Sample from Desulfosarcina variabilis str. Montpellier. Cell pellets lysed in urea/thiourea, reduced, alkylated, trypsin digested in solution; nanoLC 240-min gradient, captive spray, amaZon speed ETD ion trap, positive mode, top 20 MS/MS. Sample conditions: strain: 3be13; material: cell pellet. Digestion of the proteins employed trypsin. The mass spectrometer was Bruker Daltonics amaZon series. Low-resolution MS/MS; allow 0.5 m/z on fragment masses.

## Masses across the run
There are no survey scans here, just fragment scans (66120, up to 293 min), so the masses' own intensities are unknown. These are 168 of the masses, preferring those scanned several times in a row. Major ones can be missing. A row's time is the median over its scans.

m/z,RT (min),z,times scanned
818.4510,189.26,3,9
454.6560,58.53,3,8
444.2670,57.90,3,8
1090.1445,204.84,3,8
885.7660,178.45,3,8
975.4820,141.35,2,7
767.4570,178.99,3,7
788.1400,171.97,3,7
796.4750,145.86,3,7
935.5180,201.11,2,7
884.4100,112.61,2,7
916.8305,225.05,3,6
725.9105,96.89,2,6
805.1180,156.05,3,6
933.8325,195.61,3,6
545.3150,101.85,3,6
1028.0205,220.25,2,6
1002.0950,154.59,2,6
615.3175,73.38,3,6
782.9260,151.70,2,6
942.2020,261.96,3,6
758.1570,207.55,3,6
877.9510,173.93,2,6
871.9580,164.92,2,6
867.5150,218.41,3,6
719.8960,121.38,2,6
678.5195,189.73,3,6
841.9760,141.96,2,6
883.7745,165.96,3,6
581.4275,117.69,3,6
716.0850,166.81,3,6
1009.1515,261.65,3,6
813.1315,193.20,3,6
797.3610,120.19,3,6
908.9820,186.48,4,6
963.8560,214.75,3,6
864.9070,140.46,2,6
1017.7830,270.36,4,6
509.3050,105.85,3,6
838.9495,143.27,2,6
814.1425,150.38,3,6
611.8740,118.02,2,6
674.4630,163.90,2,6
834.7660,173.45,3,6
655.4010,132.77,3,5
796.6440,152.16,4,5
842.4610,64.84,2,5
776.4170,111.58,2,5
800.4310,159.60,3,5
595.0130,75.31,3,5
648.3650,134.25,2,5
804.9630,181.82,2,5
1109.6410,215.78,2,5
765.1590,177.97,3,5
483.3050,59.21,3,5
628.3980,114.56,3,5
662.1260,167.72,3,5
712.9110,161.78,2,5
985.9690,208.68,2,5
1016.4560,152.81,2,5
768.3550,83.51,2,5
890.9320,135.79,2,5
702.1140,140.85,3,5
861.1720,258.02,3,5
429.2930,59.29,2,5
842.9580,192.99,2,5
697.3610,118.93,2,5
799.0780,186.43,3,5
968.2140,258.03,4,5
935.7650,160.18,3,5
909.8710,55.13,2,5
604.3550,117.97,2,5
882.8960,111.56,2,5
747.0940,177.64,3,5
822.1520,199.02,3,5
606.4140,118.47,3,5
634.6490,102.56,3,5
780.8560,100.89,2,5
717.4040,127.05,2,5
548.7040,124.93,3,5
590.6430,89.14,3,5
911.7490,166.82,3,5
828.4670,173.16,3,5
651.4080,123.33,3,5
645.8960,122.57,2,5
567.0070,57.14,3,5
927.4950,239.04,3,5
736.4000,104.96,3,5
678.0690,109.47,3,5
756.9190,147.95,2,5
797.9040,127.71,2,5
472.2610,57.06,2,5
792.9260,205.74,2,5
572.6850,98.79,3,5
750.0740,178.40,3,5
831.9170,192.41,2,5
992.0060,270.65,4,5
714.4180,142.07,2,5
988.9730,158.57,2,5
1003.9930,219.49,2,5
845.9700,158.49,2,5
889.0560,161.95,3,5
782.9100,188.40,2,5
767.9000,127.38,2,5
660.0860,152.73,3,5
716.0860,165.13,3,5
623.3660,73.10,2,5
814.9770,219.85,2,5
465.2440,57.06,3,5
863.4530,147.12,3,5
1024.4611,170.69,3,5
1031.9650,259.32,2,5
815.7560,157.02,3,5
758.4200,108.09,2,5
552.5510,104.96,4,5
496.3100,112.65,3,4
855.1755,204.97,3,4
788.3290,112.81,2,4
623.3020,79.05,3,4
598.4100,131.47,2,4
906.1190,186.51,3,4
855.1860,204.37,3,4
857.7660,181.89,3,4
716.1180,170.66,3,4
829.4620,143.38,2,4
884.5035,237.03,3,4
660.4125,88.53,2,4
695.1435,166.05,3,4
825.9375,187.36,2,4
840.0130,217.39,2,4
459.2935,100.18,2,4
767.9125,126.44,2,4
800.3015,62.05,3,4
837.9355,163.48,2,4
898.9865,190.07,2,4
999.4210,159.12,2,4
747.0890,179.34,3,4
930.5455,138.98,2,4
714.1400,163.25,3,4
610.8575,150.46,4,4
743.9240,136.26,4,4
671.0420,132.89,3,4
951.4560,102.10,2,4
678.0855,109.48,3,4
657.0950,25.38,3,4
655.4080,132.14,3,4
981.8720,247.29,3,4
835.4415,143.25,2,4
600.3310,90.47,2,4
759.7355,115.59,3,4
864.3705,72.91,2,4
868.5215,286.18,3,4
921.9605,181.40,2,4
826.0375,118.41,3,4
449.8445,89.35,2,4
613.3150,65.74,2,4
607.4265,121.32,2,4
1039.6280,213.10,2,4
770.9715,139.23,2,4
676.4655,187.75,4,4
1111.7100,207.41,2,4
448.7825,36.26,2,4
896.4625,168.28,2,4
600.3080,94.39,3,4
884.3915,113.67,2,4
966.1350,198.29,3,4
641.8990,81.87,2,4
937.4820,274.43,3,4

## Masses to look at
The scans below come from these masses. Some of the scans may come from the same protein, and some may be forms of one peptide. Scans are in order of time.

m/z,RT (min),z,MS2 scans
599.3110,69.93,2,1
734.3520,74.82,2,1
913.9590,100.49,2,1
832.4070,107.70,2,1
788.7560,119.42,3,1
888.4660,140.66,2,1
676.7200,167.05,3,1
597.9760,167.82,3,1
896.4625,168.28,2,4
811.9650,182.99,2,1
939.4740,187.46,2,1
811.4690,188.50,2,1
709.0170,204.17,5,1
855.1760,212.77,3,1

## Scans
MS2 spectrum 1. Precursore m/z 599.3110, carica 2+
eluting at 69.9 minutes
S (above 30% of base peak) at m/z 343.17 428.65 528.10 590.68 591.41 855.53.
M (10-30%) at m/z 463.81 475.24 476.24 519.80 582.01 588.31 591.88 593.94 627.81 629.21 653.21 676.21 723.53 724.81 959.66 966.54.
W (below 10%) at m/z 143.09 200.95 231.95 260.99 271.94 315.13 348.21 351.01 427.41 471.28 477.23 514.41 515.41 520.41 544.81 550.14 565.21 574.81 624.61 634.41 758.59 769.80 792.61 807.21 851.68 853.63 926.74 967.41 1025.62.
Peak annotations: 143.09 [b2], 315.13 [a4], 343.17 [b4], 428.65 [y8²⁺], 463.81 [y9²⁺], 475.24 [y4], 476.24 [y4 iso1], 528.10 [y10²⁺], 588.31 [y5], 590.68 [precursor-H2O²⁺], 723.53 [b8], 851.68 [b9], 855.53 [y8], 966.54 [b10], 967.41 [b10 iso1]
Top hit: AAEAPGLIQDGR (99%)
Source protein: C4-dicarboxylate ABC transporter substrate-binding protein (DSCW_28390, A0A5K7Z0C8, Desulfosarcina widdelii)

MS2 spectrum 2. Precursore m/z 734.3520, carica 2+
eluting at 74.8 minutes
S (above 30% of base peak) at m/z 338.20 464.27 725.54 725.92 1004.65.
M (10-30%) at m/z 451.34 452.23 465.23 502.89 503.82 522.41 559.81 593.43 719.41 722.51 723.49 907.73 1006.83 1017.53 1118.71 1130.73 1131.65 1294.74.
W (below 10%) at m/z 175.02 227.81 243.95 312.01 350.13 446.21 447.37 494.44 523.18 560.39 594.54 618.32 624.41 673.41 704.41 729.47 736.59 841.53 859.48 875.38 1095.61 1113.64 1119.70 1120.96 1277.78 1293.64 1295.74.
Peak annotations: 338.20 [y2], 350.13 [b3], 446.21 [b4-H2O], 451.34 [y3], 464.27 [b4], 465.23 [b4 iso1], 502.89 [y9²⁺], 522.41 [y4], 559.81 [y10²⁺], 593.43 [y5], 618.32 [b6], 624.41 [y11²⁺], 704.41 [y6-H2O], 722.51 [y6], 725.54 [precursor-H2O²⁺], 729.47 [b7-NH3], 875.38 [b8], 907.73 [y8], 1004.65 [y9], 1017.53 [b10], 1113.64 [b11-NH3], 1118.71 [y10], 1119.70 [y10 iso1], 1130.73 [b11], 1293.64 [b12]
Top hit: YGENPGQEAALYR (99%)
Source protein: Phosphoribosylaminoimidazolecarboxamide formyltransferase (DSCO28_35320, A0A5K7ZRY3, Desulfosarcina ovata)

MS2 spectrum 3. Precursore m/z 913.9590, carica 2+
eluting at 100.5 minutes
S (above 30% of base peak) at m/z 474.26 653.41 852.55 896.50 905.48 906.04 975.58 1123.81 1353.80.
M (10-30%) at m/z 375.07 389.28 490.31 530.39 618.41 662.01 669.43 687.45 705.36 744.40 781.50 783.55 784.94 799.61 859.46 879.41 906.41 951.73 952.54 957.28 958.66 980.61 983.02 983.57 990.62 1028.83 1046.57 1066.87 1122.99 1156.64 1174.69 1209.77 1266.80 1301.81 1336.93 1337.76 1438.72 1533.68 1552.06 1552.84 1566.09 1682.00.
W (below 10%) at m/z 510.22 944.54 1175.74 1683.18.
Peak annotations: 375.07 [b3], 389.28 [y3], 474.26 [b4], 490.31 [y4], 618.41 [b6], 653.41 [y5], 687.45 [b7-H2O], 705.36 [b7], 744.40 [b8-H2O], 781.50 [y6], 783.55 [y15²⁺], 852.55 [y7], 859.46 [b9-NH3], 951.73 [y8], 958.66 [b10-NH3], 975.58 [b10], 1046.57 [b11], 1156.64 [b12-H2O], 1174.69 [b12], 1175.74 [b12 iso1], 1209.77 [y11], 1266.80 [y12], 1353.80 [y13], 1438.72 [b14], 1552.06 [b15], 1566.09 [y15]
Top hit: TC[+57.0215]LVSGSGNVAQYTLEK (99%)
Source protein: Glutamate dehydrogenase (gdhA_3, A0A5K7ZYL3, Desulfosarcina ovata)

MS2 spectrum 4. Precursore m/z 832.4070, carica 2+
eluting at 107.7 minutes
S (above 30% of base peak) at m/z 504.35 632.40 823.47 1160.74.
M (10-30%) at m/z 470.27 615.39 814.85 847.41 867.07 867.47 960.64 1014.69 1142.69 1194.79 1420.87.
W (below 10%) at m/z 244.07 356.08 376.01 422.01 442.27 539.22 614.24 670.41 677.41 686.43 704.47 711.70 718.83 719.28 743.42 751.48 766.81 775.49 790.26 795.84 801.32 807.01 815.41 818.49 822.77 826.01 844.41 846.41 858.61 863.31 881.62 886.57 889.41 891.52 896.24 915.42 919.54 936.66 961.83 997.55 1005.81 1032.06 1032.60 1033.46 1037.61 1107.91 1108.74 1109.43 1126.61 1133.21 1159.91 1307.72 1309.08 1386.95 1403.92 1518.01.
Peak annotations: 244.07 [y2], 442.27 [a4], 470.27 [b4], 504.35 [y4], 539.22 [b5-H2O], 615.39 [y5-NH3], 632.40 [y5], 686.43 [b6-H2O], 704.47 [b6], 775.49 [y13²⁺], 801.32 [b7-NH3], 818.49 [b7], 823.47 [precursor-H2O²⁺], 891.52 [a8], 919.54 [b8], 960.64 [y8], 961.83 [y8 iso1], 1014.69 [b9-H2O], 1032.60 [b9], 1033.46 [b9 iso1], 1142.69 [b10-H2O], 1160.74 [b10], 1194.79 [y10], 1307.72 [y11], 1420.87 [b12], 1518.01 [b13]
Top hit: NQNISFNTIQPYPK (99%)
Source protein: Transferase (DSCO28_09510, A0A5K7ZJI8, Desulfosarcina ovata)

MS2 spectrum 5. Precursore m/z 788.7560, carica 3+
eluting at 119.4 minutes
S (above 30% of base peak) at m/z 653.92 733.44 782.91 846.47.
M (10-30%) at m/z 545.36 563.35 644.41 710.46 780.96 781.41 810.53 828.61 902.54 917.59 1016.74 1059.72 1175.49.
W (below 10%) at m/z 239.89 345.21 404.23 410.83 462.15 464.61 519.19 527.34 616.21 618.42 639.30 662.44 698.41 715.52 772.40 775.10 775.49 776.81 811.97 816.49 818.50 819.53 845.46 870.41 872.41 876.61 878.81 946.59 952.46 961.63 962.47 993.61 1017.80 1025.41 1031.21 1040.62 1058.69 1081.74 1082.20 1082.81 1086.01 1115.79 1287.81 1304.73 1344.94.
Peak annotations: nothing assigned
Top hit: no confident match

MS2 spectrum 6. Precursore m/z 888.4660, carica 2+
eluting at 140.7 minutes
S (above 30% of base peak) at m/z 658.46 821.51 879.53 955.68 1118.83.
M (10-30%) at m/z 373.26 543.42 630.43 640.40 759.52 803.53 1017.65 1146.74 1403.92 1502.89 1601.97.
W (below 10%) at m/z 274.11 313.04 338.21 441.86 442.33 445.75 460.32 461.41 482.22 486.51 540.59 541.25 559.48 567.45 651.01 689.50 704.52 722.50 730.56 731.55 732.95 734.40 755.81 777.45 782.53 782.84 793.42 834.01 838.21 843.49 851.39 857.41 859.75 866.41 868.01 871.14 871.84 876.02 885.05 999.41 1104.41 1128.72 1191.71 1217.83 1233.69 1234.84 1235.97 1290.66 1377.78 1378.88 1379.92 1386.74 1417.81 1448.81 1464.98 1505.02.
Peak annotations: 373.26 [y3], 442.33 [y4-H2O], 486.51 [b5], 543.42 [b6], 731.55 [a8], 759.52 [b8], 803.53 [y7], 879.53 [precursor-H2O²⁺], 955.68 [b10-H2O], 1017.65 [y9], 1233.69 [y11], 1234.84 [y11 iso1], 1290.66 [y12], 1377.78 [y13], 1378.88 [y13 iso1], 1403.92 [b14], 1502.89 [b15], 1601.97 [b16]
Top hit: KAKASGESVDDDISVVR (90%)
Source protein: Uncharacterized protein (DSCW_01370, A0A5K7YWL1, Desulfosarcina widdelii)

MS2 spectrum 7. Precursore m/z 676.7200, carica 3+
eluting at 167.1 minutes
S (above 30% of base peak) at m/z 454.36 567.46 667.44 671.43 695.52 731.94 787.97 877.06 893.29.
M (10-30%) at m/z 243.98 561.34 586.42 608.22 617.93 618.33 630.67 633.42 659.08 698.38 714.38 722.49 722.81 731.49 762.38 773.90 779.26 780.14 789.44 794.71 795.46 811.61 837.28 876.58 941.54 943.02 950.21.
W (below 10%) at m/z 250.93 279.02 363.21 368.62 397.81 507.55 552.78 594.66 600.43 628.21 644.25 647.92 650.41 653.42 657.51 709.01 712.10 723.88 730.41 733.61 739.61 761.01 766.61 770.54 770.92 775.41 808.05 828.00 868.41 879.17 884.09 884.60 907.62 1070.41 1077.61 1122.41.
Peak annotations: 397.81 [y7²⁺], 454.36 [y4], 561.34 [b10²⁺], 567.46 [y5], 617.93 [b11²⁺], 653.42 [y12²⁺], 667.44 [b12²⁺], 695.52 [y6], 722.49 [b13-H2O²⁺], 731.49 [b13²⁺], 787.97 [b14²⁺], 794.71 [y7], 884.09 [b16-H2O²⁺], 893.29 [b16²⁺], 907.62 [y8], 941.54 [b17²⁺]
Top hit: YNKDDSIN[+0.9840]GILVQLPLPK (60%); else YN[+0.9840]KDDSINGILVQLPLPK (30%)
Source protein: Bifunctional protein FolD (folD2, A0A5K7ZES4, Desulfosarcina ovata)

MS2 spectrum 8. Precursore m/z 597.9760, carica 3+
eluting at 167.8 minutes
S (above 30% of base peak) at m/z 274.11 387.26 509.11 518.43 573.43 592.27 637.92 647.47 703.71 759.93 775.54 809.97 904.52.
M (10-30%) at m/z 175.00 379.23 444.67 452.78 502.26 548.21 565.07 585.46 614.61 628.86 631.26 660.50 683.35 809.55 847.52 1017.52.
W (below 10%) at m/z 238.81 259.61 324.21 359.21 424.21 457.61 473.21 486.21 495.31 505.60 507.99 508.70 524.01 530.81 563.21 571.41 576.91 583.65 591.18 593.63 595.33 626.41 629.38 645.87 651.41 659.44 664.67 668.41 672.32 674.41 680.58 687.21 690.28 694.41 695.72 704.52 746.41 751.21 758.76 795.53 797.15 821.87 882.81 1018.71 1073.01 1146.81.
Peak annotations: 175.00 [y1], 274.11 [y2], 387.26 [y3], 444.67 [y7²⁺], 452.78 [b8²⁺], 502.26 [b4], 509.11 [b9²⁺], 518.43 [y4], 573.43 [b10²⁺], 585.46 [b5-H2O], 592.27 [precursor-H2O³⁺], 595.33 [y10²⁺], 628.86 [b11-H2O²⁺], 637.92 [b11²⁺], 645.87 [y11²⁺], 647.47 [y5], 672.32 [a6], 703.71 [b12²⁺], 759.93 [b13²⁺], 775.54 [y6], 809.55 [b14²⁺], 847.52 [b7], 904.52 [b8], 1017.52 [b9], 1018.71 [b9 iso1]
Top hit: FPPC[+57.0215]TPFGIQEMIVR (99%)
Source protein: Bifunctional protein FolD (folD2, A0A5K7ZES4, Desulfosarcina ovata)

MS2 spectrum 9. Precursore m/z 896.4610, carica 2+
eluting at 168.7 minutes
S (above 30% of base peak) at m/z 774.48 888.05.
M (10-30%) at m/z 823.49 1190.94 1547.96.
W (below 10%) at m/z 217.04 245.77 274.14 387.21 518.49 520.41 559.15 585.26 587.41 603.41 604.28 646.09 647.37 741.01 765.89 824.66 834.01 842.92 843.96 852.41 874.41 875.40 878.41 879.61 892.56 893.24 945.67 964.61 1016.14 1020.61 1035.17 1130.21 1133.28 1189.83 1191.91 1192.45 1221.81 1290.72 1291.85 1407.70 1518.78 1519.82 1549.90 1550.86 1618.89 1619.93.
The same neutral mass as scan 8, in a different charge state. Recurring here: that scan's y2, y3, y4, y5 and y11²⁺.
Peak annotations: 274.14 [y2], 387.21 [y3], 518.49 [y4], 585.26 [b5-H2O], 603.41 [b5], 604.28 [b5 iso1], 646.09 [y11²⁺], 647.37 [y5], 774.48 [y13²⁺], 945.67 [y8], 1189.83 [y10], 1290.72 [y11], 1291.85 [y11 iso1], 1518.78 [b13], 1519.82 [b13 iso1], 1547.96 [y13]
Top hit: FPPC[+57.0215]TPFGIQEMIVR (99%)
Source protein: Bifunctional protein FolD (folD2, A0A5K7ZES4, Desulfosarcina ovata)

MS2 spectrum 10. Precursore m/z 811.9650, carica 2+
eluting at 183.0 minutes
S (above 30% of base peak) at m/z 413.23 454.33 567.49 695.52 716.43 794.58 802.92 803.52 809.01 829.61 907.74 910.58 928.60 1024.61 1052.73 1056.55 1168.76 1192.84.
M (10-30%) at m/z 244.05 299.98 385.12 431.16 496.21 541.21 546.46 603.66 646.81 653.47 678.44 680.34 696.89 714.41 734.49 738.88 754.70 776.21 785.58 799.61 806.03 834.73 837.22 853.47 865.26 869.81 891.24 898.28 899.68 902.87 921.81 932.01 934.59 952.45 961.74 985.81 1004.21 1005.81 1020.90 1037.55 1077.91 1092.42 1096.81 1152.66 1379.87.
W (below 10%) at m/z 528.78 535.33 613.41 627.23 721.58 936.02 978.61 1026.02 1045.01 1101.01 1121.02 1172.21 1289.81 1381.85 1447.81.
Peak annotations: 413.23 [b4-H2O], 431.16 [b4], 454.33 [y4], 567.49 [y5], 653.47 [y12²⁺], 695.52 [y6], 716.43 [b7], 754.70 [y14²⁺], 794.58 [y7], 802.92 [precursor-H2O²⁺], 829.61 [b8], 907.74 [y8], 910.58 [b9-H2O], 928.60 [b9], 1020.90 [y9], 1056.55 [b10], 1077.91 [y10], 1152.66 [b11-NH3], 1192.84 [y11], 1379.87 [b13]
Top hit: DDSIN[+0.9840]GILVQLPLPK (99%)
Source protein: Bifunctional protein FolD (folD2, A0A5K7ZES4, Desulfosarcina ovata)

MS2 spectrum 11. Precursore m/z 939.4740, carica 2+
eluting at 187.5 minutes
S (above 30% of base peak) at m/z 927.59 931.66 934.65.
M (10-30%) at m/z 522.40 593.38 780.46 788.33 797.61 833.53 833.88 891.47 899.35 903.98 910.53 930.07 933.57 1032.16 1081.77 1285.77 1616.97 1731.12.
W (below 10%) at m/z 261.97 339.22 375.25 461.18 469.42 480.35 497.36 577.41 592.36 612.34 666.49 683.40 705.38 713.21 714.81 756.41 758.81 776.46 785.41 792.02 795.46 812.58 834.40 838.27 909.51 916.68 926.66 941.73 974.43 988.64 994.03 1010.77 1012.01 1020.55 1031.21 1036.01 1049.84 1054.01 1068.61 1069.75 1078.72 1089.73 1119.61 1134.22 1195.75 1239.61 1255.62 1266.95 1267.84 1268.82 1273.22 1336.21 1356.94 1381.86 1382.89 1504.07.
Peak annotations: 375.25 [y3], 469.42 [a5], 480.35 [b5-NH3], 497.36 [b5], 522.40 [y4], 593.38 [y5], 612.34 [b6], 666.49 [b7-NH3], 683.40 [b7], 776.46 [y14²⁺], 780.46 [b8-NH3], 797.61 [b8], 833.53 [y15²⁺], 926.66 [b9-H2O], 927.59 [b9-NH3], 934.65 [y8], 1081.77 [y9], 1195.75 [y10], 1268.82 [b12-NH3], 1285.77 [b12], 1356.94 [b13], 1381.86 [y12], 1616.97 [b15]
Top hit: LVNGIDANFPPFAFIDK (99%)
Source protein: Amino acid ABC transporter substrate-binding protein (DSCO28_45190, A0A5K7ZUP0, Desulfosarcina ovata)

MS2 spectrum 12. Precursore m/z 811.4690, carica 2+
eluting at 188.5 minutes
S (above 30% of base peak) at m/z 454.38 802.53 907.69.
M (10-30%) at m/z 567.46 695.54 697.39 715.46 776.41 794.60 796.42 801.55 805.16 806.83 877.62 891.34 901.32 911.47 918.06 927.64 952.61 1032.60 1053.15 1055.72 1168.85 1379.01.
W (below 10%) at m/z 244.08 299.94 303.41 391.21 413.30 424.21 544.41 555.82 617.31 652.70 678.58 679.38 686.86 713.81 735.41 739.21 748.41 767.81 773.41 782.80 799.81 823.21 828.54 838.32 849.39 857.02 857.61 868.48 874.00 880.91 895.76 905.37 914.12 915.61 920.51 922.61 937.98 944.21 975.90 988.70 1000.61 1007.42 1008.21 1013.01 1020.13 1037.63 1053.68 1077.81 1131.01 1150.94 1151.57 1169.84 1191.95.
Relative to scan 10, this peptide measures about 0.99 Da lighter. Recurring here: scan 10's y4, y5, y6, y7, y8 and y10.
Peak annotations: 413.30 [b4-H2O], 454.38 [y4], 567.46 [y5], 678.58 [y6-NH3], 695.54 [y6], 697.39 [b7-H2O], 715.46 [b7], 794.60 [y7], 802.53 [precursor-H2O²⁺], 828.54 [b8], 907.69 [y8], 927.64 [b9], 1037.63 [b10-H2O], 1055.72 [b10], 1077.81 [y10], 1168.85 [b11], 1169.84 [b11 iso1], 1191.95 [y11], 1379.01 [b13]
Top hit: DDSINGILVQLPLPK (99%)
Source protein: Bifunctional protein FolD (folD2, A0A5K7ZES4, Desulfosarcina ovata)

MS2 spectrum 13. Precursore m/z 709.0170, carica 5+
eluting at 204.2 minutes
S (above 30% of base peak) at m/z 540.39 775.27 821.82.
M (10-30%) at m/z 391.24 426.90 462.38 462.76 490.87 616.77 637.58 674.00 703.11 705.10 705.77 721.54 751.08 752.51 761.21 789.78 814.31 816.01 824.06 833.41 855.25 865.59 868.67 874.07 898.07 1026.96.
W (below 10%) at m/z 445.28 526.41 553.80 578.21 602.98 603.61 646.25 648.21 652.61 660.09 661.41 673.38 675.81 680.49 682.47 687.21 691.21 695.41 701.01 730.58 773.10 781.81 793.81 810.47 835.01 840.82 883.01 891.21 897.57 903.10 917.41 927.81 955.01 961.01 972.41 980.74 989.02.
Peak annotations: 391.24 [b7²⁺], 426.90 [b8²⁺], 445.28 [y4], 462.38 [b9²⁺], 490.87 [b10²⁺], 540.39 [b11²⁺], 637.58 [y17³⁺ or b13-H2O²⁺], 682.47 [b6], 703.11 [b14²⁺], 705.77 [precursor-H2O⁵⁺], 751.08 [y20³⁺], 752.51 [b15²⁺], 821.82 [y22³⁺], 980.74 [b10]
Top hit: RADILIVAAGVPDLVKPEWIKPGAC[+57.0215]VIDVGVNR (90%)
Source protein: Bifunctional protein FolD (folD2, A0A5K7ZES4, Desulfosarcina ovata)

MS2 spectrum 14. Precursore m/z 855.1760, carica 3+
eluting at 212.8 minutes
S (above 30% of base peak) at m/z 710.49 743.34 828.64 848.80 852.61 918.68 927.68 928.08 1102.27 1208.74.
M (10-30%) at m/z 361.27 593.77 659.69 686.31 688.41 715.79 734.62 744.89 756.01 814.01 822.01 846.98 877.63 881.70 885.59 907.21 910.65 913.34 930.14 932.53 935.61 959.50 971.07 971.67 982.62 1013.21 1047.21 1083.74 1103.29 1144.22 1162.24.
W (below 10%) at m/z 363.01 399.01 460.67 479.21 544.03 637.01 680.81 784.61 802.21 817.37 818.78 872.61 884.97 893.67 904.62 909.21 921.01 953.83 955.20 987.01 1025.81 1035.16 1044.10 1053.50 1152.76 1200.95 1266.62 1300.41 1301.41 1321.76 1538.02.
Peak annotations: 361.27 [y3], 544.03 [b11²⁺], 593.77 [b12²⁺], 710.49 [y6], 734.62 [b15-H2O²⁺], 743.34 [b15²⁺], 852.61 [y16²⁺], 910.65 [y8], 918.68 [b19-H2O²⁺], 927.68 [b19²⁺], 971.07 [b20²⁺], 1102.27 [b22²⁺], 1152.76 [b23²⁺], 1321.76 [y12]
Top hit: HGVVPGLVTILVGENPASISYVTLK (99%)
Source protein: Bifunctional protein FolD (folD2, A0A5K7ZES4, Desulfosarcina ovata)

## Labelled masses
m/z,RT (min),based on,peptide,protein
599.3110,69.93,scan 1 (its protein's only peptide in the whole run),AAEAPGLIQDGR,C4-dicarboxylate ABC transporter substrate-binding protein (A0A5K7Z0C8) (rests on one peptide)
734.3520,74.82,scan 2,YGENPGQEAALYR,Phosphoribosylaminoimidazolecarboxamide formyltransferase (A0A5K7ZRY3)
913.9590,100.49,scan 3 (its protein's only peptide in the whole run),TC[+57.0215]LVSGSGNVAQYTLEK,Glutamate dehydrogenase (A0A5K7ZYL3) (rests on one peptide)
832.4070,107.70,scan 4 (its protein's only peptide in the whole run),NQNISFNTIQPYPK,Transferase (A0A5K7ZJI8) (rests on one peptide)
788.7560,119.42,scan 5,not assigned,-
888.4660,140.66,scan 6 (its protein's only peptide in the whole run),KAKASGESVDDDISVVR,Uncharacterized protein (A0A5K7YWL1) (rests on one peptide)
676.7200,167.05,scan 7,YNKDDSIN[+0.9840]GILVQLPLPK (uncertain),folD2
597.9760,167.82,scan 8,FPPC[+57.0215]TPFGIQEMIVR,folD2
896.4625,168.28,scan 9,FPPC[+57.0215]TPFGIQEMIVR,folD2
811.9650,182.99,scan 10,DDSIN[+0.9840]GILVQLPLPK,folD2
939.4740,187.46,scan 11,LVNGIDANFPPFAFIDK,Amino acid ABC transporter substrate-binding protein (A0A5K7ZUP0)
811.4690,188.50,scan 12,DDSINGILVQLPLPK,folD2
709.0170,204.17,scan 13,RADILIVAAGVPDLVKPEWIKPGAC[+57.0215]VIDVGVNR,folD2
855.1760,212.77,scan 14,HGVVPGLVTILVGENPASISYVTLK,folD2

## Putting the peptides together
- Scans 7, 8, 9, 10, 12, 13 and 14: 5 peptides of Bifunctional protein FolD (folD2, A0A5K7ZES4, Desulfosarcina ovata). These scans cover residues 30-54, 86-103, 140-154 and 208-240 of its 302 residues.